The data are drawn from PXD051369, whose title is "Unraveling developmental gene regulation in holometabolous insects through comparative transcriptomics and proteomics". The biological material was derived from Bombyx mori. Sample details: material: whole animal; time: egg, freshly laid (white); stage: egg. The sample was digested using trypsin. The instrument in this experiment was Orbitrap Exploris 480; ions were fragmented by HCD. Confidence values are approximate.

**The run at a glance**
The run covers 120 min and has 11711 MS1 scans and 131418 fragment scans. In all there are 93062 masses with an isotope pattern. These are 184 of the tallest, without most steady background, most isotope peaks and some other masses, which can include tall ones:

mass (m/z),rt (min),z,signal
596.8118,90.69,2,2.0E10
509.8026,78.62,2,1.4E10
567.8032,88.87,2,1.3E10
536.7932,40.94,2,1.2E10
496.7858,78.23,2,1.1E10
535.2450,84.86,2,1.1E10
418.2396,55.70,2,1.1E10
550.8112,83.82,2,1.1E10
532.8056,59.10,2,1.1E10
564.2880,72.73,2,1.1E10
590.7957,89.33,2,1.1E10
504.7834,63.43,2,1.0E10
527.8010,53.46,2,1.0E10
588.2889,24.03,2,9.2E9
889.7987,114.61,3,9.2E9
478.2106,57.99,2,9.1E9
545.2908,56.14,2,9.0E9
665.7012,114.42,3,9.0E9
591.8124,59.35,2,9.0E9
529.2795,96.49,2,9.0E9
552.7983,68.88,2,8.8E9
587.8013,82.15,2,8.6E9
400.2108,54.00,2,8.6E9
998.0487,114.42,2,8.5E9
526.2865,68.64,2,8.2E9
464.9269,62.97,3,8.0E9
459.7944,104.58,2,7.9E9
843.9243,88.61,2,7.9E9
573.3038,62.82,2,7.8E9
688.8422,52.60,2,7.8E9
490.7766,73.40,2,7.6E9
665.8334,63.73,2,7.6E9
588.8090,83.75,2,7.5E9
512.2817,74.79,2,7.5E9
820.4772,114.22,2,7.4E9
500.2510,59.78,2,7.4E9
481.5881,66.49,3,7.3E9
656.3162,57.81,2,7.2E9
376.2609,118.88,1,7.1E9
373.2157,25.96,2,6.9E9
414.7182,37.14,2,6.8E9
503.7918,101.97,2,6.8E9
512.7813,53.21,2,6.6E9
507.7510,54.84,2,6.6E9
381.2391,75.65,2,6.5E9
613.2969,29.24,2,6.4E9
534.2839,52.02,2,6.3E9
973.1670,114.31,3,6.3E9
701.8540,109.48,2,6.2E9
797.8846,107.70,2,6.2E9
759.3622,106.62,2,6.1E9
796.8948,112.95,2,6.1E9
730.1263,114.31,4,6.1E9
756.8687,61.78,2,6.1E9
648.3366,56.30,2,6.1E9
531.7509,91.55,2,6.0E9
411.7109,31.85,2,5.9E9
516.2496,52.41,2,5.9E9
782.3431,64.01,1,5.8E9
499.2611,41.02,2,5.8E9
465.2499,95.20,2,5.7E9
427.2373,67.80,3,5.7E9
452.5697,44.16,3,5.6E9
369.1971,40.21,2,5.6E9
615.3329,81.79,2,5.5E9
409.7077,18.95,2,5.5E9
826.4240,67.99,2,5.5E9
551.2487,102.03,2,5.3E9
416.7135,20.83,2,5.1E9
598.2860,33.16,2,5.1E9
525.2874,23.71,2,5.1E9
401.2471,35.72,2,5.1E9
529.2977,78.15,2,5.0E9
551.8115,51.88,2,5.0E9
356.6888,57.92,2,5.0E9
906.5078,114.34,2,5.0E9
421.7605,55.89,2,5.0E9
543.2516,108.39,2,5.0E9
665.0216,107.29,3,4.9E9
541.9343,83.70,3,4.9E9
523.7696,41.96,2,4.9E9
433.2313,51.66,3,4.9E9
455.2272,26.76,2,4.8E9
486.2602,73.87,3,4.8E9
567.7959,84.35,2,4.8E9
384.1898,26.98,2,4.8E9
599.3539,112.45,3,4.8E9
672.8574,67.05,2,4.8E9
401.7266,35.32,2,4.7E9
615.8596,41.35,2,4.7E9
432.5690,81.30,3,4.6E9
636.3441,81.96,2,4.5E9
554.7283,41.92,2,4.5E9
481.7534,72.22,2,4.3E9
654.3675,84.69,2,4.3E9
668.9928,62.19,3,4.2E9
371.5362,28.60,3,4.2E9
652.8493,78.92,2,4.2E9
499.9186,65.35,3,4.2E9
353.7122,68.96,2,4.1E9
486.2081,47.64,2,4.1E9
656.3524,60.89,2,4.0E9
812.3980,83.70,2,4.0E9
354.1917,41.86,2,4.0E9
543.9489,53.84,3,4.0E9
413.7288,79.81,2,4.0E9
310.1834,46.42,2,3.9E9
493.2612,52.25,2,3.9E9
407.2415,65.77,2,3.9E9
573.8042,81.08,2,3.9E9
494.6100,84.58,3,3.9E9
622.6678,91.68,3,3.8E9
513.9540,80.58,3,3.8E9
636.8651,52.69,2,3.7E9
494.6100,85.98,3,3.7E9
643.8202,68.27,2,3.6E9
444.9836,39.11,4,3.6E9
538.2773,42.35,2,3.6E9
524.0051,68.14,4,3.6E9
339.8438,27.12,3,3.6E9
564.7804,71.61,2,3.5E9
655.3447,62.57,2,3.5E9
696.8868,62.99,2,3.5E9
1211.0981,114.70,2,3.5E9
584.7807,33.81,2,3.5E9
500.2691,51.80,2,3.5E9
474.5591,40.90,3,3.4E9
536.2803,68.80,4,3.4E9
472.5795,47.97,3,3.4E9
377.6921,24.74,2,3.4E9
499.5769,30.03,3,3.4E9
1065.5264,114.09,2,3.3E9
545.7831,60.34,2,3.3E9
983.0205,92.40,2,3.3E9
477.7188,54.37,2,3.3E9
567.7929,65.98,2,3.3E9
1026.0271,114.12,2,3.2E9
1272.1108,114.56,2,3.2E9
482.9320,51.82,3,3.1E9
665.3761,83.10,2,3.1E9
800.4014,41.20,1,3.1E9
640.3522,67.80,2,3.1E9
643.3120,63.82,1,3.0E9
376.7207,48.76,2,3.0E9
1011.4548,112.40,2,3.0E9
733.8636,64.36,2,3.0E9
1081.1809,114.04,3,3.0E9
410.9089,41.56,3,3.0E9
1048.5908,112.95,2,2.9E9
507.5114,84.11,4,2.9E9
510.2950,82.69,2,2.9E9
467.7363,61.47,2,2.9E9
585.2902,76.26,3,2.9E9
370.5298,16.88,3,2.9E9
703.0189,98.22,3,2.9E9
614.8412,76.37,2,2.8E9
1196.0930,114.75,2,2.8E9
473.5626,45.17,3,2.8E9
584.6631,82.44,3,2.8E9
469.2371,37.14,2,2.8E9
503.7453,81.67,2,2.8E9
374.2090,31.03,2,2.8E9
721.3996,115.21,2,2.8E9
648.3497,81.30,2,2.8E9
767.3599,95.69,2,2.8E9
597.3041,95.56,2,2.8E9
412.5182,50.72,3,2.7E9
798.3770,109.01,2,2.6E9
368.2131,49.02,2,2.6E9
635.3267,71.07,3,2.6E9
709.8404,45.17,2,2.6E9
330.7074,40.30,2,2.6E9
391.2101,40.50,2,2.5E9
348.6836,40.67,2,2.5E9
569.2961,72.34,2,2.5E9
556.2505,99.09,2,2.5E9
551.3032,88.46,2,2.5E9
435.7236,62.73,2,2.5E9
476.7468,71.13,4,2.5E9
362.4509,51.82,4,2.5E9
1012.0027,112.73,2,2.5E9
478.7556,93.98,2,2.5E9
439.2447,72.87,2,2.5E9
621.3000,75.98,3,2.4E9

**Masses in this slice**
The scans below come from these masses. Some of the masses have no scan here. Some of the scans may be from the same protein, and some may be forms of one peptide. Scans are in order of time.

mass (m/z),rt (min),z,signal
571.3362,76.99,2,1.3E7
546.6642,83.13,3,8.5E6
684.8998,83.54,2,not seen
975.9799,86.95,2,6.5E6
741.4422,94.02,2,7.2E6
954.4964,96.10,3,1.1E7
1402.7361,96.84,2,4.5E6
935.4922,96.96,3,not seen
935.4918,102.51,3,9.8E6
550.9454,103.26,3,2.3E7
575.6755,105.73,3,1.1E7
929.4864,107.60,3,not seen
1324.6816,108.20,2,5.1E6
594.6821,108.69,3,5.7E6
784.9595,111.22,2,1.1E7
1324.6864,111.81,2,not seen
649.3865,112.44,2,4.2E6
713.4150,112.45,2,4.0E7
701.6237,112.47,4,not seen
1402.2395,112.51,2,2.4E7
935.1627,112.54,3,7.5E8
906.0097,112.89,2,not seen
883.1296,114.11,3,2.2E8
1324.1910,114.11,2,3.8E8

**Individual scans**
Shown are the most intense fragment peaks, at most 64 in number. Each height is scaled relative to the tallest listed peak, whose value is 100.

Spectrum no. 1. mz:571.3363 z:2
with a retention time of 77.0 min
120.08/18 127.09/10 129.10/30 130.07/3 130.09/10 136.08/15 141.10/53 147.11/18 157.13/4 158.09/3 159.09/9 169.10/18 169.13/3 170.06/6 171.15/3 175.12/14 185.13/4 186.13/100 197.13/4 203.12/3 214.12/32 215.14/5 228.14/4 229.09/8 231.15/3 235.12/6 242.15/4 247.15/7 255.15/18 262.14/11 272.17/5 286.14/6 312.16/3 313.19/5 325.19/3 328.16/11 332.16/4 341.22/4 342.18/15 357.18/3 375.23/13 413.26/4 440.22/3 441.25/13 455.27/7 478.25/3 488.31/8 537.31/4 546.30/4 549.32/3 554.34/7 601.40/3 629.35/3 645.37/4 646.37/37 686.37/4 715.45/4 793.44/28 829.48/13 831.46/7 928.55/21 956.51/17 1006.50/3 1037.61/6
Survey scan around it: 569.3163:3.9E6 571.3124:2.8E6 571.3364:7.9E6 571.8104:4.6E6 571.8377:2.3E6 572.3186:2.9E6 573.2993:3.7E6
Matches: {"NVVNNLIIDK": 0.99}
Protein: Low molecular mass lipoprotein PBMHP-12 (P09335) (or a close relative)
Ion assignments: 129.10 y1-H2O; 130.09 y1-NH3; 147.11 y1; 186.13 a2; 214.12 b2; 262.14 y2; 313.19 b3; 328.16 internal VNN; 342.18 internal NNL; 375.23 y3; 441.25 internal VNNL; 455.27 internal NNLI; 488.31 y4; 601.40 y5; 715.45 y6; 829.48 y7; 928.55 y8

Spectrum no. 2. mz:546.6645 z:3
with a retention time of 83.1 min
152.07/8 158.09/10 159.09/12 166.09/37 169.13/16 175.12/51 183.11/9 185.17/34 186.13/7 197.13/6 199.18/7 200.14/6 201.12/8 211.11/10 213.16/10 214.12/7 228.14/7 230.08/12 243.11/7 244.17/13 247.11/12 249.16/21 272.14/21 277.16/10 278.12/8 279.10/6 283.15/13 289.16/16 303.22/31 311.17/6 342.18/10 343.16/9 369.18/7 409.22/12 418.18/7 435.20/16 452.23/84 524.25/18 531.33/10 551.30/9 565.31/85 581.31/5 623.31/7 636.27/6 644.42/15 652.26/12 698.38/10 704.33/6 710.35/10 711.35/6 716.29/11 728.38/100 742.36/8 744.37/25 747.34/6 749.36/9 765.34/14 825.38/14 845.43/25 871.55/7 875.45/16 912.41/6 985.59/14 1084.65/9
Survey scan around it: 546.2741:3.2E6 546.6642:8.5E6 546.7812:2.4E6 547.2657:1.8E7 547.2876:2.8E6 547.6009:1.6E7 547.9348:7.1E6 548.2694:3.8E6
Matches: {"IVQNVVNNLIIDKR": 0.99}
Protein: Low molecular mass lipoprotein PBMHP-12 (P09335)
Ion assignments: 158.09 y1-NH3; 175.12 y1; 185.17 a2; 213.16 b2; 303.22 y2; 531.33 y4; 644.42 y5; 871.55 y7; 985.59 y8; 1084.65 y9

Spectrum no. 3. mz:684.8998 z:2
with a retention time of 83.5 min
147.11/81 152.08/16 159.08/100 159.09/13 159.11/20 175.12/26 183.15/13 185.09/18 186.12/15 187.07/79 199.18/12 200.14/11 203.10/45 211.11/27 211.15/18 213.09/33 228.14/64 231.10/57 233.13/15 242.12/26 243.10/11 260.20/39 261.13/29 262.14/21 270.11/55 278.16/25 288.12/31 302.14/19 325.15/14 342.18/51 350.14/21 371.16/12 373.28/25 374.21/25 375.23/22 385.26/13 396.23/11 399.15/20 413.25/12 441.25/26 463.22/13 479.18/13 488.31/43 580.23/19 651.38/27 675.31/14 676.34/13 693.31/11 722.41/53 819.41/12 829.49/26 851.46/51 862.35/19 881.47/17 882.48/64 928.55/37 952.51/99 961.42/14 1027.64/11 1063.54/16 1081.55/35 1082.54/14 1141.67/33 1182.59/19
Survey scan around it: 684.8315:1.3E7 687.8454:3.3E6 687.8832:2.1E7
Relative to scan 1, the neutral mass is about 227.13 Da heavier. Shared peaks include that scan's y1, y2, y3, y4, y7 and y8. Moved by the same mass: that scan's b2 to 441.25 (b4 here).
Matches: {"VQNVVNNLIIDK": 0.99}
Protein: Low molecular mass lipoprotein PBMHP-12 (P09335)
Ion assignments: 147.11 y1; 200.14 a2; 211.11 b2-NH3; 228.14 b2; 262.14 y2; 325.15 b3-NH3; 342.18 b3; 375.23 y3; 413.25 a4; 441.25 b4; 488.31 y4; 829.49 y7; 928.55 y8; 1141.67 y10

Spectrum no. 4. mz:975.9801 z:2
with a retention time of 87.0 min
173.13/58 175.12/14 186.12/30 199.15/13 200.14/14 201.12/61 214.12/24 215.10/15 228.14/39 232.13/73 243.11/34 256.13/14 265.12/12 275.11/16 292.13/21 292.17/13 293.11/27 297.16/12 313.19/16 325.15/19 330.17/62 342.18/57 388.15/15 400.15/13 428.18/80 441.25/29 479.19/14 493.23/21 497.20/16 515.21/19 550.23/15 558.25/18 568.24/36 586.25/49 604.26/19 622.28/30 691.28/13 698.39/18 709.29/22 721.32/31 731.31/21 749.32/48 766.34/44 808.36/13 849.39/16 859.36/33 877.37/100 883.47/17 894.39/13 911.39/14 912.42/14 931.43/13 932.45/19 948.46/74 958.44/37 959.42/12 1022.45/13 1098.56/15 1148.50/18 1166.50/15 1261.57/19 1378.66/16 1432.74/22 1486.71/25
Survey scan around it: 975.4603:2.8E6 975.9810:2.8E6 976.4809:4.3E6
Matches: {"SLEYESQGQGSIVQNVVN": 0.99}
Protein: Low molecular mass lipoprotein PBMHP-12 (P09335)
Ion assignments: 173.13 a2; 201.12 b2; 214.12 y2-H2O; 215.10 y2-NH3; 232.13 y2; 243.11 internal GQG; 330.17 b3; 342.18 internal VQN; 493.23 b4; 622.28 b5; 894.39 b8; 1022.45 b9; 1148.50 b11-H2O; 1166.50 b11; 1261.57 b12-H2O; 1378.66 b13

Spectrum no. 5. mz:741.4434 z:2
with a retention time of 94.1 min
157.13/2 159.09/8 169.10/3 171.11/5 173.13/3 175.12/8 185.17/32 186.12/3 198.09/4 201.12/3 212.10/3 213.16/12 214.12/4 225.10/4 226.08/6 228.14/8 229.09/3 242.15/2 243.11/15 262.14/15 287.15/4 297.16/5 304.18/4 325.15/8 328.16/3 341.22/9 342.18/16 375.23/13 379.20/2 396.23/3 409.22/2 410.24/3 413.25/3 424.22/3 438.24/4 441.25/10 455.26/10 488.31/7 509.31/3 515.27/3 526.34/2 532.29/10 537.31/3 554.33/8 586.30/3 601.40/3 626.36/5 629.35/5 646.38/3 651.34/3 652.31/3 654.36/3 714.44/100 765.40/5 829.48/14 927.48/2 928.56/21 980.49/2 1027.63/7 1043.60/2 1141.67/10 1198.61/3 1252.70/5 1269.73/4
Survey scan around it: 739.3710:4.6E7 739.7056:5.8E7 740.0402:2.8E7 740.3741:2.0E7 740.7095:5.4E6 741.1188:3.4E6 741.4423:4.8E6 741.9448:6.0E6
Compared with scan 3, this peptide measures about 113.09 Da heavier. Recurring here: scan 3's y2, y3, y4, y7, y8 and y10. Moved by the same mass: that scan's b2 to 341.22 (b3 here), b3 to 455.26 (b4 here), b4 to 554.33 (b5 here).
Matches: {"IVQNVVNNLIIDK": 0.99}
Protein: Low molecular mass lipoprotein PBMHP-12 (P09335)
Ion assignments: 185.17 a2; 213.16 b2; 262.14 y2; 328.16 internal VNN; 341.22 b3; 342.18 internal VQN; 375.23 y3; 438.24 b4-NH3; 441.25 internal VQNV; 455.26 b4; 488.31 y4; 526.34 a5; 537.31 b5-NH3; 554.33 b5; 601.40 y5; 626.36 y11-H2O 2+; 829.48 y7; 928.56 y8; 1027.63 y9; 1141.67 y10; 1252.70 y11-NH3; 1269.73 y11

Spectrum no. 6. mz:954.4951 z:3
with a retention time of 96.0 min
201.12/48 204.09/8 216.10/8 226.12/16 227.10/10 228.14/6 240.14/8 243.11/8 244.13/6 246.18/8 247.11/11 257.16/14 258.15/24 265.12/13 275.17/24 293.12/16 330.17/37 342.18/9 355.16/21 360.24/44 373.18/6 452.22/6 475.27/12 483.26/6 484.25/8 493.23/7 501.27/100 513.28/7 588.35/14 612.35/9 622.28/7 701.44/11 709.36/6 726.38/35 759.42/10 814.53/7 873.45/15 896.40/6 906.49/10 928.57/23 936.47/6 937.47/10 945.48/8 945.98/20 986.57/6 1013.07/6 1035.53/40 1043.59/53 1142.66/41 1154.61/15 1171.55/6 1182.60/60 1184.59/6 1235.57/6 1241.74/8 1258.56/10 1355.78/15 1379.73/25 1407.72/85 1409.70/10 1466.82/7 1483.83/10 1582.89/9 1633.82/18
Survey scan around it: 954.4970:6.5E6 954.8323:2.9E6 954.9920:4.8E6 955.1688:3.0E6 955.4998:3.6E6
Matches: {"SLEYESQGQGSIVQNVVNNLIIDK(cm)R": 0.35}
Protein: Low molecular mass lipoprotein PBMHP-12 (P09335), if the peptide is right
Ion assignments: 201.12 b2; 240.14 internal GSI-H2O; 243.11 internal GQG; 258.15 internal GSI; 330.17 b3; 342.18 internal VQN; 493.23 b4; 622.28 b5; 1013.07 y18 2+; 1043.59 y8; 1142.66 y9; 1241.74 y10; 1355.78 y11; 1466.82 y12-NH3; 1483.83 y12; 1582.89 y13

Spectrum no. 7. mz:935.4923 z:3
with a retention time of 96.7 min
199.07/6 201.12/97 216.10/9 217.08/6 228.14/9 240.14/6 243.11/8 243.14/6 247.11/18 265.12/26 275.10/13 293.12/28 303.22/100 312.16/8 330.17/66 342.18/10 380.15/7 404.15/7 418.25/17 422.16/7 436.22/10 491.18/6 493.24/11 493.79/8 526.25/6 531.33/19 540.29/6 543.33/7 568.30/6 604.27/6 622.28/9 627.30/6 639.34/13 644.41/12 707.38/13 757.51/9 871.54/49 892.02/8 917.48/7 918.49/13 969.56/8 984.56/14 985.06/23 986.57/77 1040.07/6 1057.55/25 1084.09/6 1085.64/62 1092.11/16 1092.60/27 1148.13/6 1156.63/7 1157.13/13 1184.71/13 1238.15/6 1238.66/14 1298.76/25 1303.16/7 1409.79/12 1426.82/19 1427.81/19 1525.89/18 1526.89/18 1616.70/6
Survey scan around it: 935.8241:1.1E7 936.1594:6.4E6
Relative to scan 4, this peptide measures about 853.51 Da heavier. Shared peaks include scan 4's b2, b3, b4 and b5. Moved by the same mass: scan 4's y2 to 1085.64 (y9 here).
Matches: {"SLEYESQGQGSIVQNVVN(deam)NLIIDKR": 0.95}
Protein: Low molecular mass lipoprotein PBMHP-12 (P09335)
Ion assignments: 199.07 internal ES-H2O; 201.12 b2; 216.10 internal SQ; 217.08 internal ES; 228.14 internal VQ; 243.11 internal QN; 243.14 internal LE; 265.12 internal EY-CO; 275.10 internal EY-H2O; 293.12 internal EY; 303.22 y2; 312.16 b3-H2O; 330.17 b3; 342.18 internal VQN; 380.15 internal YES; 404.15 internal EYE-H2O; 418.25 y3; 422.16 internal EYE; 493.24 b4; 493.79 y8 2+; 531.33 y4; 543.33 y9 2+; 604.27 b5-H2O; 622.28 b5; 644.41 y5; 871.54 y7; 892.02 y16 2+; 984.56 y18 2+; 985.06 y18 2+ M+1; 986.57 y8; 1040.07 y19-NH3 2+; 1085.64 y9; 1092.11 y20 2+; 1156.63 y21 2+; 1157.13 y21 2+ M+1; 1184.71 y10; 1238.15 y22 2+; 1238.66 y22 2+ M+1; 1298.76 y11; 1409.79 y12-NH3; 1426.82 y12; 1427.81 y12 M+1; 1525.89 y13; 1526.89 y13 M+1

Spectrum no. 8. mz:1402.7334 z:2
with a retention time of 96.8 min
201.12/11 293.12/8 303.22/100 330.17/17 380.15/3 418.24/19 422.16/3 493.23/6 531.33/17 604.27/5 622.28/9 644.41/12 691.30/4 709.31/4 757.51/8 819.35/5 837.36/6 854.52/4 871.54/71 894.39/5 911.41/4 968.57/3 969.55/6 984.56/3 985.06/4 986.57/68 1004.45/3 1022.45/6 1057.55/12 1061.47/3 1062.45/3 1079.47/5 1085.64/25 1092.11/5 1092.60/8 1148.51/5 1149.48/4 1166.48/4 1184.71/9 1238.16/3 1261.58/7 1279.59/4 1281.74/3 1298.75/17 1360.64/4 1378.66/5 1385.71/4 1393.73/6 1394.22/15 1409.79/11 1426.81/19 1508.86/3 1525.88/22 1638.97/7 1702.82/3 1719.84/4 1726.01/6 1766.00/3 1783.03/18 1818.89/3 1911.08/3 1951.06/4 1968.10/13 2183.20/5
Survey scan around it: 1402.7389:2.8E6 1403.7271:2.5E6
Same neutral mass as scan 7, at another charge and at about the same time. Shared peaks include that scan's y9, y10, y11, y12, y13, y18 2+, y20 2+ and y22 2+.
Matches: {"SLEYESQGQGSIVQNVVN(deam)NLIIDKR": 0.99}
Protein: Low molecular mass lipoprotein PBMHP-12 (P09335)
Ion assignments: 201.12 b2; 293.12 internal EY; 303.22 y2; 330.17 b3; 380.15 internal YES; 418.24 y3; 422.16 internal EYE; 493.23 b4; 531.33 y4; 604.27 b5-H2O; 622.28 b5; 644.41 y5; 691.30 b6-H2O; 709.31 b6; 819.35 b7-H2O; 854.52 y7-NH3; 871.54 y7; 894.39 b8; 969.55 y8-NH3; 984.56 y18 2+; 985.06 y18 2+ M+1; 986.57 y8; 1004.45 b9-H2O; 1022.45 b9; 1061.47 b10-H2O; 1062.45 b10-NH3; 1079.47 b10; 1085.64 y9; 1092.11 y20 2+; 1149.48 b11-NH3; 1184.71 y10; 1238.16 y22 2+; 1261.58 b12-H2O; 1279.59 b12; 1281.74 y11-NH3; 1298.75 y11; 1360.64 b13-H2O; 1378.66 b13; 1393.73 parent-H2O 2+; 1394.22 parent-NH3 2+; 1409.79 y12-NH3; 1426.81 y12; 1508.86 y13-NH3; 1525.88 y13; 1638.97 y14; 1702.82 b16-NH3; 1719.84 b16; 1726.01 y15; 1766.00 y16-NH3; 1783.03 y16; 1818.89 b17; 1911.08 y17; 1951.06 y18-NH3; 1968.10 y18; 2183.20 y20

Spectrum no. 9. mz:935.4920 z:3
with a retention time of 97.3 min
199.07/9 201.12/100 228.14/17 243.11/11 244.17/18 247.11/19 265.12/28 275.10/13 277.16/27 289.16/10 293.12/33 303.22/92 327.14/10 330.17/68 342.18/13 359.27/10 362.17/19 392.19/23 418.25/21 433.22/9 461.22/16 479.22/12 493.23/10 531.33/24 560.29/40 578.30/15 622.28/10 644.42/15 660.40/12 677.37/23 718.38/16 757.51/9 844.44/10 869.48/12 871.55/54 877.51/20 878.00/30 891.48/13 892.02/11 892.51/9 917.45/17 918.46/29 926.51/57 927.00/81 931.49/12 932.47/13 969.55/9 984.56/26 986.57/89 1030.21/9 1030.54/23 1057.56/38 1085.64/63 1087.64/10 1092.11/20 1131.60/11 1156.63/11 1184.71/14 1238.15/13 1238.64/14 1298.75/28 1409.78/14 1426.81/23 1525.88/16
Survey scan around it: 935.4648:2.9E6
Same precursor as scan 7. Recurring here: that scan's y11, y12, y13, y16 2+, y18 2+, y20 2+, y21 2+ and y22 2+.
Matches: {"SLEYESQGQGSIVQNVVN(deam)NLIIDKR": 0.95}
Protein: Low molecular mass lipoprotein PBMHP-12 (P09335)
Ion assignments: 201.12 b2; 228.14 internal VQ; 243.11 internal QN; 265.12 internal EY-CO; 293.12 internal EY; 303.22 y2; 330.17 b3; 342.18 internal VQN; 418.25 y3; 493.23 b4; 531.33 y4; 622.28 b5; 644.42 y5; 757.51 y6; 871.55 y7; 892.02 y16 2+; 969.55 y8-NH3; 984.56 y18 2+; 986.57 y8; 1085.64 y9; 1092.11 y20 2+; 1156.63 y21 2+; 1184.71 y10; 1238.15 y22 2+; 1298.75 y11; 1409.78 y12-NH3; 1426.81 y12; 1525.88 y13

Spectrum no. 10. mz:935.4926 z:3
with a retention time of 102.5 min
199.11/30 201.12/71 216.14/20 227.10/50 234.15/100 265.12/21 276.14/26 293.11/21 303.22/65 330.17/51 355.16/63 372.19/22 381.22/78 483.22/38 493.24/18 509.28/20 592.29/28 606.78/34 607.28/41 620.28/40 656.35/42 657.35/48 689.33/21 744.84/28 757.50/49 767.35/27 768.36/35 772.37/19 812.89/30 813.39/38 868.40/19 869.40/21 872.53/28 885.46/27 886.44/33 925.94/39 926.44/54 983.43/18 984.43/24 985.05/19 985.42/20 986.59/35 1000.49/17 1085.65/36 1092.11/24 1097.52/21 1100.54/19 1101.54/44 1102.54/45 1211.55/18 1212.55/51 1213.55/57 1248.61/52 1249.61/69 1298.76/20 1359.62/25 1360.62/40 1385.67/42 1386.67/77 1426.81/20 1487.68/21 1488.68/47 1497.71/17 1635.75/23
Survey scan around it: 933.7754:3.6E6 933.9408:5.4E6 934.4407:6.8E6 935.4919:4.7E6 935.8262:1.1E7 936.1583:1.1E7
Same precursor as scan 7, but 6 min later. A modification may sit on another residue here, which would move the fragments between the two sites. Recurring here: scan 7's b2, b3, b4, y2, y9, y11, y12 and y20 2+.
Matches: {"SLEYESQGQGSIVQNVVNN(deam)LIIDKR": 0.90}
Protein: Low molecular mass lipoprotein PBMHP-12 (P09335)
Ion assignments: 201.12 b2; 303.22 y2; 330.17 b3; 493.24 b4; 757.50 y6; 872.53 y7; 1085.65 y9; 1092.11 y20 2+; 1298.76 y11; 1426.81 y12

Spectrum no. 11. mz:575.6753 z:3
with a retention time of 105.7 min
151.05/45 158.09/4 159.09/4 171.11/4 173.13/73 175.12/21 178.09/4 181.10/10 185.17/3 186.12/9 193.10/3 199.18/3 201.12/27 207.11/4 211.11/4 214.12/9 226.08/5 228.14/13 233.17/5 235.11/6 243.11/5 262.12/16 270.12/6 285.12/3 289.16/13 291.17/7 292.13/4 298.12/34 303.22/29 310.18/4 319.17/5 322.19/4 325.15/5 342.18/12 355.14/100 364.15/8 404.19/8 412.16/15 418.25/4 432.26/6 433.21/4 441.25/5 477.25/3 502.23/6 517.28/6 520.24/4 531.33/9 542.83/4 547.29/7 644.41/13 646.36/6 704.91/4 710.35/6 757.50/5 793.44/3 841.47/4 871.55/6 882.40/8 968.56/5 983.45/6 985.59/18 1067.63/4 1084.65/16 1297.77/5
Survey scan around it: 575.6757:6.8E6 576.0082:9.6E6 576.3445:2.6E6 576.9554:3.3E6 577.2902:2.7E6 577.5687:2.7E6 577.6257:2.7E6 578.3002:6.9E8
Relative to scan 2, the neutral mass is about 87.03 Da heavier. Shared peaks include that scan's y1, y2, y4, y5, y7, y8 and y9.
Matches: {"SIVQNVVNNLIIDKR": 0.99}
Protein: Low molecular mass lipoprotein PBMHP-12 (P09335)
Ion assignments: 158.09 y1-NH3; 173.13 a2; 175.12 y1; 201.12 b2; 303.22 y2; 342.18 internal VQN; 418.25 y3; 441.25 internal VQNV; 531.33 y4; 542.83 y9 2+; 644.41 y5; 704.91 y12-NH3 2+; 757.50 y6; 871.55 y7; 968.56 y8-NH3; 985.59 y8; 1067.63 y9-NH3; 1084.65 y9; 1297.77 y11

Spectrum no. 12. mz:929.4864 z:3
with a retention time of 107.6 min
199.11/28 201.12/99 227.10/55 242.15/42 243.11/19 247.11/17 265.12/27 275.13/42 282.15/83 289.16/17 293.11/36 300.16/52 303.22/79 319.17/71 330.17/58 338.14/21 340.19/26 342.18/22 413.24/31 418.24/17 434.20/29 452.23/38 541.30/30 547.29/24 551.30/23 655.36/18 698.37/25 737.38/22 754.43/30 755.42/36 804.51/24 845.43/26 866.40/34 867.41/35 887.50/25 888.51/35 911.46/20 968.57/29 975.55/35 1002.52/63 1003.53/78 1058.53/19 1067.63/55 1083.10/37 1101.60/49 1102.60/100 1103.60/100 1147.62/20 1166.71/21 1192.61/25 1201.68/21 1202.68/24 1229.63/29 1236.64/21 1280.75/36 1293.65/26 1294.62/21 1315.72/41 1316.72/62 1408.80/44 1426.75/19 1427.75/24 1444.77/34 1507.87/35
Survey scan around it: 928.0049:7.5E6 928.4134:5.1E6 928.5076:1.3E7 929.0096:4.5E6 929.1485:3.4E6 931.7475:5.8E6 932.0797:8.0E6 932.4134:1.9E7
Matches: {"SLEYESQGQGSIVQNVVN(-nh3)NLIIDKR": 0.35, "SLEYESQGQGSIVQNVVNN(-nh3)LIIDKR": 0.35}
Positional isomers that this scan does not fully resolve.
Protein: Low molecular mass lipoprotein PBMHP-12 (P09335), if the peptide is right
Ion assignments, taking the likeliest candidate: 201.12 b2; 243.11 internal GQG; 303.22 y2; 330.17 b3; 342.18 internal VQN; 418.24 y3; 754.43 y13 2+; 968.57 y8; 975.55 y18 2+; 1067.63 y9; 1083.10 y20 2+; 1147.62 y21 2+; 1166.71 y10; 1280.75 y11; 1293.65 y23 2+; 1408.80 y12; 1507.87 y13

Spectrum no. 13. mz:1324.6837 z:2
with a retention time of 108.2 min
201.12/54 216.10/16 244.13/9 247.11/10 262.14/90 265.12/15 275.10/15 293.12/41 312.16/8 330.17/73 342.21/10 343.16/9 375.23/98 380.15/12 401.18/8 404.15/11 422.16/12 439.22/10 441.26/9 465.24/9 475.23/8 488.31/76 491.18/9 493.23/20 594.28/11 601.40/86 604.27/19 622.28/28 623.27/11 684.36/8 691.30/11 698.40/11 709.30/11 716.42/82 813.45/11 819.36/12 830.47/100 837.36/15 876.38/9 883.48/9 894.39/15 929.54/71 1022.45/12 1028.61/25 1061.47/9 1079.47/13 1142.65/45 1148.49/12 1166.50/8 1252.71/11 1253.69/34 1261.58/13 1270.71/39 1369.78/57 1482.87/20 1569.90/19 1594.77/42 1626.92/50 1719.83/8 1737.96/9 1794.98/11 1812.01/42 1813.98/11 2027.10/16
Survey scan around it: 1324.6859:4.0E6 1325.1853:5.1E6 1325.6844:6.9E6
Compared with scan 8, this peptide measures about 156.10 Da lighter. Shared peaks include scan 8's b3, b4, b5, b6, b8, b9, b10 and b16. Moved by the same mass: that scan's y3 to 262.14 (y2 here), y4 to 375.23 (y3 here), y5 to 488.31 (y4 here), y8 to 830.47 (y7 here), y9 to 929.54 (y8 here).
Matches: {"SLEYESQGQGSIVQNVVNN(deam)LIIDK": 0.98}
Protein: Low molecular mass lipoprotein PBMHP-12 (P09335)
Ion assignments: 201.12 b2; 216.10 internal SQ; 244.13 y2-H2O; 262.14 y2; 265.12 internal EY-CO; 275.10 internal EY-H2O; 293.12 internal EY; 312.16 b3-H2O; 330.17 b3; 342.21 internal N(deam)LI; 343.16 internal NN(deam)L; 375.23 y3; 380.15 internal YES; 401.18 internal SQGQ; 404.15 internal EYE-H2O; 422.16 internal EYE; 465.24 a4; 475.23 b4-H2O; 488.31 y4; 493.23 b4; 594.28 a5; 601.40 y5; 604.27 b5-H2O; 622.28 b5; 691.30 b6-H2O; 709.30 b6; 716.42 y6; 819.36 b7-H2O; 830.47 y7; 837.36 b7; 876.38 b8-H2O; 894.39 b8; 929.54 y8; 1022.45 b9; 1028.61 y9; 1079.47 b10; 1142.65 y10; 1148.49 b11-H2O; 1166.50 b11; 1252.71 y11-H2O; 1253.69 y11-NH3; 1261.58 b12-H2O; 1270.71 y11; 1369.78 y12; 1482.87 y13; 1569.90 y14; 1626.92 y15; 1719.83 b16; 1737.96 y16-NH3; 1794.98 y17-NH3; 1812.01 y17; 2027.10 y19

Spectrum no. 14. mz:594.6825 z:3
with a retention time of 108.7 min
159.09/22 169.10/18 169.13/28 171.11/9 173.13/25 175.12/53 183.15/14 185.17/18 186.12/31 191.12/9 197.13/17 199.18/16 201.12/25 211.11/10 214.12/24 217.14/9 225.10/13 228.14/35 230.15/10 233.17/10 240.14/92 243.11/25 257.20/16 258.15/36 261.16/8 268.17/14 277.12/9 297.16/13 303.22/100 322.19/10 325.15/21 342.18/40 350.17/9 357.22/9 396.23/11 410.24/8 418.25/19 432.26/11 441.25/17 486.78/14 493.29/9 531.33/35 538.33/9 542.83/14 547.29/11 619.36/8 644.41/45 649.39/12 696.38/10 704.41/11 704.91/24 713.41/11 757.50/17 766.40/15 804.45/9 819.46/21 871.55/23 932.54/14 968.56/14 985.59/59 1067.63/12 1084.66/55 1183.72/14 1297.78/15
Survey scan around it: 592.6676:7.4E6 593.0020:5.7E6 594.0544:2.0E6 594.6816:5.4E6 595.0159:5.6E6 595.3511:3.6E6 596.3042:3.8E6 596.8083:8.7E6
Relative to scan 11, this peptide measures about 57.02 Da heavier. Recurring here: scan 11's y4, y5, y6, y7, y8, y9, y9 2+ and y11. Shifted by that mass: that scan's b2 to 258.15 (b3 here).
Matches: {"GSIVQNVVNNLIIDKR": 0.99}
Protein: Low molecular mass lipoprotein PBMHP-12 (P09335)
Ion assignments: 173.13 internal SI-CO; 175.12 y1; 186.12 internal NV-CO; 201.12 internal SI; 214.12 internal NV; 228.14 internal VQ; 230.15 a3; 240.14 b3-H2O; 243.11 internal QN; 258.15 b3; 303.22 y2; 342.18 internal VQN; 357.22 b4; 418.25 y3; 441.25 internal VQNV; 493.29 y8 2+; 531.33 y4; 542.83 y9 2+; 644.41 y5; 649.39 y11 2+; 704.41 y12-H2O 2+; 704.91 y12-NH3 2+; 713.41 y12 2+; 757.50 y6; 871.55 y7; 968.56 y8-NH3; 985.59 y8; 1067.63 y9-NH3; 1084.66 y9; 1183.72 y10; 1297.78 y11

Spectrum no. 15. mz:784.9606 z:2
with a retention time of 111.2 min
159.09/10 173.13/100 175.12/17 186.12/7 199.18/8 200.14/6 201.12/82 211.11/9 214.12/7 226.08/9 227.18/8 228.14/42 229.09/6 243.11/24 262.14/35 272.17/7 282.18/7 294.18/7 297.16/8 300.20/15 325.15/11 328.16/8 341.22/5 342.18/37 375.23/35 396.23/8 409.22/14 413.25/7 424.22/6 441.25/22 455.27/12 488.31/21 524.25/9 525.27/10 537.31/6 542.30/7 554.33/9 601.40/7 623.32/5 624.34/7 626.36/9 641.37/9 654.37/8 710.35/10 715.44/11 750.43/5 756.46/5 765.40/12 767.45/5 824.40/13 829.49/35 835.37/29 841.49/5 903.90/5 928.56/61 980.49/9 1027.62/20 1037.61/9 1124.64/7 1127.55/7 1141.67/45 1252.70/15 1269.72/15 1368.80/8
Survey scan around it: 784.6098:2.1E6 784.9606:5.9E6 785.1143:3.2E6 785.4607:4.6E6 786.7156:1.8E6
Compared with scan 5, the neutral mass is about 87.03 Da heavier. Recurring here: that scan's y3, y4, y5, y7, y8, y9, y10 and y11. Moved by the same mass: that scan's b2 to 300.20 (b3 here), b4 to 542.30 (b5 here), b5 to 641.37 (b6 here).
Matches: {"SIVQNVVNNLIIDK": 0.99}
Protein: Low molecular mass lipoprotein PBMHP-12 (P09335)
Ion assignments: 173.13 a2; 186.12 internal NV-CO; 199.18 internal LI-CO; 200.14 internal VQ-CO; 201.12 b2; 214.12 internal NV; 227.18 internal LI; 228.14 internal VQ; 229.09 internal NN; 243.11 internal QN; 262.14 y2; 282.18 b3-H2O; 300.20 b3; 328.16 internal VNN; 341.22 internal IVQ; 342.18 internal VQN; 375.23 y3; 441.25 internal VQNV; 455.27 internal IVQN; 488.31 y4; 525.27 b5-NH3; 542.30 b5; 601.40 y5; 624.34 b6-NH3; 626.36 y11-H2O 2+; 641.37 b6; 715.44 y6; 829.49 y7; 928.56 y8; 1027.62 y9; 1124.64 y10-NH3; 1141.67 y10; 1252.70 y11-NH3; 1269.72 y11; 1368.80 y12

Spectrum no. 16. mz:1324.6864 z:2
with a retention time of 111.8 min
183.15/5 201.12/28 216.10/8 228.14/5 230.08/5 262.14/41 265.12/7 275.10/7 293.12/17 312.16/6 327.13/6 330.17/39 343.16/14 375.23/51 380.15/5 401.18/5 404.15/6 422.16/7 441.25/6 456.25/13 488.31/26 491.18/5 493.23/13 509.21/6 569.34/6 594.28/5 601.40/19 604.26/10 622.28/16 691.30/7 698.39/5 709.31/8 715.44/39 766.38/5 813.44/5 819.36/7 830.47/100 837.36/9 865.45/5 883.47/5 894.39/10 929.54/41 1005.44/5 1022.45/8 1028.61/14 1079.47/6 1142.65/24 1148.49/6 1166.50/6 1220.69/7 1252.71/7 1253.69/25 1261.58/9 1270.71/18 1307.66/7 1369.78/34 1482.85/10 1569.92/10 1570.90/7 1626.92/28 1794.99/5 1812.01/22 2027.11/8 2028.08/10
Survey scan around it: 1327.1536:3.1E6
Same precursor as scan 13, but 4 min later. A modification may sit on another residue here, which would move the fragments between the two sites. The peaks in common include that scan's y9, y10, y11, y12, y13, y15, y17 and y19.
Matches: {"SLEYESQGQGSIVQNVVN(deam)NLIIDK": 0.95}
Protein: Low molecular mass lipoprotein PBMHP-12 (P09335)
Ion assignments: 201.12 b2; 216.10 internal SQ; 228.14 internal VQ; 230.08 internal N(deam)N; 262.14 y2; 265.12 internal EY-CO; 275.10 internal EY-H2O; 293.12 internal EY; 312.16 b3-H2O; 330.17 b3; 343.16 internal N(deam)NL; 375.23 y3; 380.15 internal YES; 401.18 internal SQGQ; 404.15 internal EYE-H2O; 422.16 internal EYE; 441.25 internal VQNV; 456.25 internal N(deam)NLI; 488.31 y4; 493.23 b4; 594.28 a5; 601.40 y5; 604.26 b5-H2O; 622.28 b5; 691.30 b6-H2O; 709.31 b6; 715.44 y6; 813.44 y7-NH3; 819.36 b7-H2O; 830.47 y7; 837.36 b7; 894.39 b8; 929.54 y8; 1022.45 b9; 1028.61 y9; 1079.47 b10; 1142.65 y10; 1148.49 b11-H2O; 1166.50 b11; 1253.69 y11-NH3; 1261.58 b12-H2O; 1270.71 y11; 1369.78 y12; 1482.85 y13; 1626.92 y15; 1794.99 y17-NH3; 1812.01 y17; 2027.11 y19

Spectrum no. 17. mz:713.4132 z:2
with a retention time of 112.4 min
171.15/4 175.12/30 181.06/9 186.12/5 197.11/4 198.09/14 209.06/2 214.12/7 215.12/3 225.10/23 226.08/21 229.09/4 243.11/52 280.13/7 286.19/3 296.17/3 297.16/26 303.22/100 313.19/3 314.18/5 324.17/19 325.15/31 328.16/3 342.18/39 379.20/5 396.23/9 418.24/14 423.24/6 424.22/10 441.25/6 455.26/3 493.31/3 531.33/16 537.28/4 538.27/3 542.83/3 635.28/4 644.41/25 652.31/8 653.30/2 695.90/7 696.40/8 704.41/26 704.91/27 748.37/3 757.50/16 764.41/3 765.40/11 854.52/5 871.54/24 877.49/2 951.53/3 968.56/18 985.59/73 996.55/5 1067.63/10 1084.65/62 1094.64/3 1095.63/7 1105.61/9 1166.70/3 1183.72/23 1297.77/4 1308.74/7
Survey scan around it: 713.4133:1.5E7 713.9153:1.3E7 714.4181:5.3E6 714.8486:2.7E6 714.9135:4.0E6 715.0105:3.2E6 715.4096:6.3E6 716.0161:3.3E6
Compared with scan 2, this peptide measures about 212.16 Da lighter. Shared peaks include scan 2's y1, y2, y4, y5, y7, y8 and y9.
Matches: {"QNVVNNLIIDKR": 0.99}
Protein: Low molecular mass lipoprotein PBMHP-12 (P09335)
Ion assignments: 175.12 y1; 186.12 internal NV-CO; 214.12 internal NV; 215.12 a2; 225.10 b2-H2O; 226.08 b2-NH3; 229.09 internal NN; 243.11 b2; 286.19 y2-NH3; 303.22 y2; 313.19 internal NVV; 314.18 a3; 324.17 b3-H2O; 325.15 b3-NH3; 328.16 internal VNN; 342.18 b3; 418.24 y3; 423.24 b4-H2O; 424.22 b4-NH3; 441.25 b4; 455.26 internal NNLI; 531.33 y4; 537.28 b5-H2O; 538.27 b5-NH3; 542.83 y9 2+; 644.41 y5; 652.31 b6-NH3; 704.41 parent-H2O 2+; 704.91 parent-NH3 2+; 757.50 y6; 764.41 b7-H2O; 765.40 b7-NH3; 854.52 y7-NH3; 871.54 y7; 877.49 b8-H2O; 968.56 y8-NH3; 985.59 y8; 1067.63 y9-NH3; 1084.65 y9; 1105.61 b10-H2O; 1166.70 y10-NH3; 1183.72 y10; 1297.77 y11

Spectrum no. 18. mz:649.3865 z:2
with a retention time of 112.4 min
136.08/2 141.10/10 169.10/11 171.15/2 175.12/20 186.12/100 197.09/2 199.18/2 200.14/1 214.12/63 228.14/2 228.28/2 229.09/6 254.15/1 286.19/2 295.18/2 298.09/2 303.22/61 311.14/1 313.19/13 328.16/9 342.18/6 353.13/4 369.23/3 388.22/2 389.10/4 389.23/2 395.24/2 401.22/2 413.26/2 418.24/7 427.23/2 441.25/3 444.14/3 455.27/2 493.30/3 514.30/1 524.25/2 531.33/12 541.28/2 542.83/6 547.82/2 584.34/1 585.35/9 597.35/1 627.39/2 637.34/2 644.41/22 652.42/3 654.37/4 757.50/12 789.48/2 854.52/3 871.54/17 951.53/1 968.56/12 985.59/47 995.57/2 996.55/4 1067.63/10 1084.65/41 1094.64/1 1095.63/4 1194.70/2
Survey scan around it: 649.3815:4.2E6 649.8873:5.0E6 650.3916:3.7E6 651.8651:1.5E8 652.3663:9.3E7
Relative to scan 17, the neutral mass is about 128.05 Da lighter. The peaks in common include that scan's y3, y4, y5, y6, y7, y8, y9 and y9 2+. Moved by the same mass: scan 17's b3 to 214.12 (b2 here), b4 to 313.19 (b3 here).
Matches: {"NVVNNLIIDKR": 0.99}
Protein: Low molecular mass lipoprotein PBMHP-12 (P09335)
Ion assignments: 175.12 y1; 186.12 a2; 197.09 b2-NH3; 200.14 internal NL-CO; 214.12 b2; 228.14 internal NL; 229.09 internal NN; 286.19 y2-NH3; 295.18 b3-H2O; 303.22 y2; 313.19 b3; 328.16 internal VNN; 342.18 internal NNL; 401.22 y3-NH3; 418.24 y3; 441.25 internal VNNL; 493.30 y8 2+; 514.30 y4-NH3; 524.25 b5-NH3; 531.33 y4; 541.28 b5; 542.83 y9 2+; 627.39 y5-NH3; 637.34 b6-NH3; 644.41 y5; 757.50 y6; 854.52 y7-NH3; 871.54 y7; 968.56 y8-NH3; 985.59 y8; 1067.63 y9-NH3; 1084.65 y9

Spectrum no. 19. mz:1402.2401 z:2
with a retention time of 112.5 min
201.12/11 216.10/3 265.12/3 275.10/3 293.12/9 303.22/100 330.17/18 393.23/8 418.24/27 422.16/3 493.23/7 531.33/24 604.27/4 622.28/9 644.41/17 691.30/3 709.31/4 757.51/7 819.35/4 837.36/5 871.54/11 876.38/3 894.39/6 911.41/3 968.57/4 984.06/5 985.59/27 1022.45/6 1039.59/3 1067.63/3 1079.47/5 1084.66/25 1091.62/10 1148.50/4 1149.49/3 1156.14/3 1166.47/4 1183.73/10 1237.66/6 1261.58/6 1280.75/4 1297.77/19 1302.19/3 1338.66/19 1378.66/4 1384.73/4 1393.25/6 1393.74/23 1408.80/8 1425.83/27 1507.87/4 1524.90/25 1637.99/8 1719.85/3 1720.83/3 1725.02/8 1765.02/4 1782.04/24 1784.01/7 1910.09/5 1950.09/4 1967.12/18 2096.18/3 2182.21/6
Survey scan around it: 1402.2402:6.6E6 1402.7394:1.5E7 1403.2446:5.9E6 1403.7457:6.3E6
Relative to scan 8, this peptide measures about 0.99 Da lighter. The peaks in common include scan 8's b9, b10, b13, y2, y3, y4, y5 and y7. Moved by the same mass: scan 8's y8 to 985.59, y9 to 1084.66, y10 to 1183.73, y11 to 1297.77, y12 to 1425.83.
Matches: {"SLEYESQGQGSIVQNVVNNLIIDKR": 0.99}
Protein: Low molecular mass lipoprotein PBMHP-12 (P09335)
Ion assignments: 201.12 b2; 216.10 internal SQ; 265.12 internal EY-CO; 275.10 internal EY-H2O; 293.12 internal EY; 303.22 y2; 330.17 b3; 418.24 y3; 422.16 internal EYE; 493.23 b4; 531.33 y4; 604.27 b5-H2O; 622.28 b5; 644.41 y5; 691.30 b6-H2O; 709.31 b6; 819.35 b7-H2O; 871.54 y7; 876.38 b8-H2O; 894.39 b8; 968.57 y8-NH3; 984.06 y18 2+; 985.59 y8; 1022.45 b9; 1039.59 y19-NH3 2+; 1067.63 y9-NH3; 1079.47 b10; 1084.66 y9; 1091.62 y20 2+; 1148.50 b11-H2O; 1149.49 b11-NH3; 1156.14 y21 2+; 1183.73 y10; 1237.66 y22 2+; 1261.58 b12-H2O; 1297.77 y11; 1302.19 y23 2+; 1378.66 b13; 1393.25 parent-H2O 2+; 1393.74 parent-NH3 2+; 1408.80 y12-NH3; 1425.83 y12; 1507.87 y13-NH3; 1524.90 y13; 1637.99 y14; 1725.02 y15; 1765.02 y16-NH3; 1782.04 y16; 1910.09 y17; 1950.09 y18-NH3; 1967.12 y18; 2182.21 y20

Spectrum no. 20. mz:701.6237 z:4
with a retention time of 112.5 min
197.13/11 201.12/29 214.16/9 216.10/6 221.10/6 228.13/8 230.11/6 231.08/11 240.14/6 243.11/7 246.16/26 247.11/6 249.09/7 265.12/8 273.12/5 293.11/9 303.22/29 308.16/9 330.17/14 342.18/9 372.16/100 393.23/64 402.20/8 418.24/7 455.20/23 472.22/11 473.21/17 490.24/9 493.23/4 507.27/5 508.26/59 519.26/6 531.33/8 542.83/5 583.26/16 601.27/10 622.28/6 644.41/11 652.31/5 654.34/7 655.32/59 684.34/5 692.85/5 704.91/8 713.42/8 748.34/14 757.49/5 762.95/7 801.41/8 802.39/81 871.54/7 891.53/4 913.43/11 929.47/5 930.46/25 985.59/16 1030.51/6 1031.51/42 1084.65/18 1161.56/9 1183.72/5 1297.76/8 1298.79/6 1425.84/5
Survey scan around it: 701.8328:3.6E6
Same neutral mass as scan 19, at another charge and at about the same time. Recurring here: scan 19's y4, y5, y7, y8, y9, y10, y11 and y12.
Matches: {"SLEYESQGQGSIVQNVVNNLIIDKR": 0.99}
Protein: Low molecular mass lipoprotein PBMHP-12 (P09335)
Ion assignments: 201.12 b2; 243.11 internal GQG; 273.12 internal SQG; 303.22 y2; 330.17 b3; 342.18 internal VQN; 418.24 y3; 493.23 b4; 531.33 y4; 542.83 y9 2+; 622.28 b5; 644.41 y5; 704.91 y12-NH3 2+; 713.42 y12 2+; 757.49 y6; 762.95 y13 2+; 871.54 y7; 891.53 y16 2+; 985.59 y8; 1084.65 y9; 1183.72 y10; 1297.76 y11; 1425.84 y12
Probably mixed in: QIMTQFFNFAR [z=2] - 246.16 y2; 393.23 y3; 507.27 y4; 654.34 y5; 801.41 y6; 929.47 y7; 1030.51 y8; 1161.56 y9

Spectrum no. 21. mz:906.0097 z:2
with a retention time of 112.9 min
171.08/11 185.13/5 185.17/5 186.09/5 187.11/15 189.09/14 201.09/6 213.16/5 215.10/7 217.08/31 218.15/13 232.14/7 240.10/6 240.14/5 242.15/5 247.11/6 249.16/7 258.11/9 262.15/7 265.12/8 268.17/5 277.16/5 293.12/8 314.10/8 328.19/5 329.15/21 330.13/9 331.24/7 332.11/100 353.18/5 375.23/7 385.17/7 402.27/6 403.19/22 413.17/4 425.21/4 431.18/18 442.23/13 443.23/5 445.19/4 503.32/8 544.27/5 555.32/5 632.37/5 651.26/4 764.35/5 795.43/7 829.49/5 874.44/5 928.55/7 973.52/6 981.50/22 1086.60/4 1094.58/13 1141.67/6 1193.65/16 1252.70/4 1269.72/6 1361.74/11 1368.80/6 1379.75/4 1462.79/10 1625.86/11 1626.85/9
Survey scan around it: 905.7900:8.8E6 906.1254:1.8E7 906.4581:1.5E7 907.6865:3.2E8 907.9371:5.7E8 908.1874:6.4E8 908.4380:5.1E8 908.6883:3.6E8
Relative to scan 15, the neutral mass is about 242.10 Da heavier. Shared peaks include that scan's y3, y7, y8, y10, y11 and y12. Moved by the same mass: scan 15's b2 to 443.23 (b5 here).
Matches: {"GQGSIVQNVVNNLIIDK": 0.90}
Protein: Low molecular mass lipoprotein PBMHP-12 (P09335)
Ion assignments: 186.09 b2; 375.23 y3; 425.21 b5-H2O; 443.23 b5; 829.49 y7; 928.55 y8; 1141.67 y10; 1252.70 y11-NH3; 1269.72 y11; 1368.80 y12

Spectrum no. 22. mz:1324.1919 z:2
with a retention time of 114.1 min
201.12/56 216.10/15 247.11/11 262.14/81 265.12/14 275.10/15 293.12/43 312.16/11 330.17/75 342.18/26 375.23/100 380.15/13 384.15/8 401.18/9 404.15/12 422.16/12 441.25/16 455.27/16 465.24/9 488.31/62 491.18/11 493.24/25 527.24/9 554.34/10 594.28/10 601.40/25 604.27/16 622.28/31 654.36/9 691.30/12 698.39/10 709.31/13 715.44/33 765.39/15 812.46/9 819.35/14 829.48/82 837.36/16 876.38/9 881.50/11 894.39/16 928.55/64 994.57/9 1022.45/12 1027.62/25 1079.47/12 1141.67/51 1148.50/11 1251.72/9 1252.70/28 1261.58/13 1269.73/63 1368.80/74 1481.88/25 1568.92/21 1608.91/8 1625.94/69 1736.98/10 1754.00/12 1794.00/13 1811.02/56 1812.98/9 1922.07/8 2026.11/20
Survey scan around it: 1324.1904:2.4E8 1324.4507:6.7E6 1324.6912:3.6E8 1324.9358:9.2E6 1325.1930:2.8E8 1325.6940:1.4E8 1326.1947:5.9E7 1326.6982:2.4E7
Against scan 13, this peptide measures about 0.98 Da lighter. Shared peaks include that scan's b7, b8, b9, b10, y2, y3, y4 and y5. Shifted by that mass: scan 13's y6 to 715.44, y7 to 829.48, y8 to 928.55, y9 to 1027.62, y10 to 1141.67.
Matches: {"SLEYESQGQGSIVQNVVNNLIIDK": 0.99}
Protein: Low molecular mass lipoprotein PBMHP-12 (P09335)
Ion assignments: 201.12 b2; 216.10 internal SQ; 262.14 y2; 265.12 internal EY-CO; 275.10 internal EY-H2O; 293.12 internal EY; 312.16 b3-H2O; 330.17 b3; 342.18 internal VQN; 375.23 y3; 380.15 internal YES; 401.18 internal SQGQ; 404.15 internal EYE-H2O; 422.16 internal EYE; 441.25 internal VQNV; 455.27 internal IVQN; 465.24 a4; 488.31 y4; 493.24 b4; 594.28 a5; 601.40 y5; 604.27 b5-H2O; 622.28 b5; 691.30 b6-H2O; 709.31 b6; 715.44 y6; 812.46 y7-NH3; 819.35 b7-H2O; 829.48 y7; 837.36 b7; 876.38 b8-H2O; 894.39 b8; 928.55 y8; 1022.45 b9; 1027.62 y9; 1079.47 b10; 1141.67 y10; 1148.50 b11-H2O; 1251.72 y11-H2O; 1252.70 y11-NH3; 1261.58 b12-H2O; 1269.73 y11; 1368.80 y12; 1481.88 y13; 1568.92 y14; 1608.91 y15-NH3; 1625.94 y15; 1736.98 y16-NH3; 1754.00 y16; 1794.00 y17-NH3; 1811.02 y17; 2026.11 y19

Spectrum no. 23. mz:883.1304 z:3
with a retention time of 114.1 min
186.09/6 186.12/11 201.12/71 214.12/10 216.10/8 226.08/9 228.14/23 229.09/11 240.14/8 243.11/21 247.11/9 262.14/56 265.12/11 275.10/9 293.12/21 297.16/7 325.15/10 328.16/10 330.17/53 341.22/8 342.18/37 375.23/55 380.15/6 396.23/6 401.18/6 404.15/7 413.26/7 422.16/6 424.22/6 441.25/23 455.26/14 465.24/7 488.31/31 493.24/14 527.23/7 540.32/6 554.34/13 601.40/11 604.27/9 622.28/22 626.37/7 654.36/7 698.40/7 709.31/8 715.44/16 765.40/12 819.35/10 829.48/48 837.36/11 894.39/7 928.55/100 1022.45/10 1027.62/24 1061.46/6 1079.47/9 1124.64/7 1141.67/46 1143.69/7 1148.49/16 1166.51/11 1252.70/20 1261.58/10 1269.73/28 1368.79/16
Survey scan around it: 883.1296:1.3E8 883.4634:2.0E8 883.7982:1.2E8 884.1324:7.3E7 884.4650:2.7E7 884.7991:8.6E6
Same neutral mass as scan 22, in a different charge state and at about the same time. Recurring here: that scan's y5, y6, y7, y8, y9, y10, y11 and y12.
Matches: {"SLEYESQGQGSIVQNVVNNLIIDK": 0.99}
Protein: Low molecular mass lipoprotein PBMHP-12 (P09335)
Ion assignments: 186.09 internal QG; 186.12 internal NV-CO; 201.12 b2; 214.12 internal NV; 216.10 internal SQ; 228.14 internal VQ; 229.09 internal NN; 243.11 internal QN; 262.14 y2; 265.12 internal EY-CO; 275.10 internal EY-H2O; 293.12 internal EY; 328.16 internal VNN; 330.17 b3; 341.22 internal IVQ; 342.18 internal VQN; 375.23 y3; 380.15 internal YES; 401.18 internal SQGQ; 404.15 internal EYE-H2O; 422.16 internal EYE; 441.25 internal VQNV; 455.26 internal IVQN; 465.24 a4; 488.31 y4; 493.24 b4; 601.40 y5; 604.27 b5-H2O; 622.28 b5; 626.37 y11-H2O 2+; 709.31 b6; 715.44 y6; 829.48 y7; 837.36 b7; 894.39 b8; 928.55 y8; 1022.45 b9; 1027.62 y9; 1061.46 b10-H2O; 1079.47 b10; 1124.64 y10-NH3; 1141.67 y10; 1148.49 b11-H2O; 1166.51 b11; 1252.70 y11-NH3; 1261.58 b12-H2O; 1269.73 y11; 1368.79 y12

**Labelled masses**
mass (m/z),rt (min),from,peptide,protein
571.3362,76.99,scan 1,NVVNNLIIDK,Low molecular mass lipoprotein PBMHP-12 (P09335) (or a close relative)
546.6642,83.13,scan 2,IVQNVVNNLIIDKR,Low molecular mass lipoprotein PBMHP-12 (P09335)
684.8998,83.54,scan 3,VQNVVNNLIIDK,Low molecular mass lipoprotein PBMHP-12 (P09335)
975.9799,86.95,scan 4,SLEYESQGQGSIVQNVVN,Low molecular mass lipoprotein PBMHP-12 (P09335)
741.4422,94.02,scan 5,IVQNVVNNLIIDK,Low molecular mass lipoprotein PBMHP-12 (P09335)
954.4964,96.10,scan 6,SLEYESQGQGSIVQNVVNNLIIDK(cm)R (only a guess),"Low molecular mass lipoprotein PBMHP-12 (P09335), if the peptide is right"
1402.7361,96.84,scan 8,SLEYESQGQGSIVQNVVN(deam)NLIIDKR,Low molecular mass lipoprotein PBMHP-12 (P09335)
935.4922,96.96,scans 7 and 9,SLEYESQGQGSIVQNVVN(deam)NLIIDKR,Low molecular mass lipoprotein PBMHP-12 (P09335)
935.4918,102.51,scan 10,SLEYESQGQGSIVQNVVNN(deam)LIIDKR,Low molecular mass lipoprotein PBMHP-12 (P09335)
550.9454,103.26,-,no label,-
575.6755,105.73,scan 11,SIVQNVVNNLIIDKR,Low molecular mass lipoprotein PBMHP-12 (P09335)
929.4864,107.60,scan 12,SLEYESQGQGSIVQNVVN(-nh3)NLIIDKR (only a guess),"Low molecular mass lipoprotein PBMHP-12 (P09335), if the peptide is right"
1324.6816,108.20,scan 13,SLEYESQGQGSIVQNVVNN(deam)LIIDK,Low molecular mass lipoprotein PBMHP-12 (P09335)
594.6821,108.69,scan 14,GSIVQNVVNNLIIDKR,Low molecular mass lipoprotein PBMHP-12 (P09335)
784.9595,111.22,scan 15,SIVQNVVNNLIIDK,Low molecular mass lipoprotein PBMHP-12 (P09335)
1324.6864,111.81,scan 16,SLEYESQGQGSIVQNVVN(deam)NLIIDK,Low molecular mass lipoprotein PBMHP-12 (P09335)
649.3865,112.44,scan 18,NVVNNLIIDKR,Low molecular mass lipoprotein PBMHP-12 (P09335)
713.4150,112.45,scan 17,QNVVNNLIIDKR,Low molecular mass lipoprotein PBMHP-12 (P09335)
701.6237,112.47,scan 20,SLEYESQGQGSIVQNVVNNLIIDKR,Low molecular mass lipoprotein PBMHP-12 (P09335)
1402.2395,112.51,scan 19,SLEYESQGQGSIVQNVVNNLIIDKR,Low molecular mass lipoprotein PBMHP-12 (P09335)
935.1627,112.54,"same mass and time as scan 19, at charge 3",SLEYESQGQGSIVQNVVNNLIIDKR,Low molecular mass lipoprotein PBMHP-12 (P09335)
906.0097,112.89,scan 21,GQGSIVQNVVNNLIIDK,Low molecular mass lipoprotein PBMHP-12 (P09335)
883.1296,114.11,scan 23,SLEYESQGQGSIVQNVVNNLIIDK,Low molecular mass lipoprotein PBMHP-12 (P09335)
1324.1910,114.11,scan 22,SLEYESQGQGSIVQNVVNNLIIDK,Low molecular mass lipoprotein PBMHP-12 (P09335)

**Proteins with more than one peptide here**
- Scans 1, 2, 3, 4, 5, 7, 8, 9, 10, 11, 13, 14, 15, 16, 17, 18, 19, 20, 21, 22 and 23: 13 peptides of Low molecular mass lipoprotein PBMHP-12 (P09335). These scans cover residues 53-77 of its 264 residues. 1 of the peptides could also come from a close relative. Scans 6 and 12 may belong here too.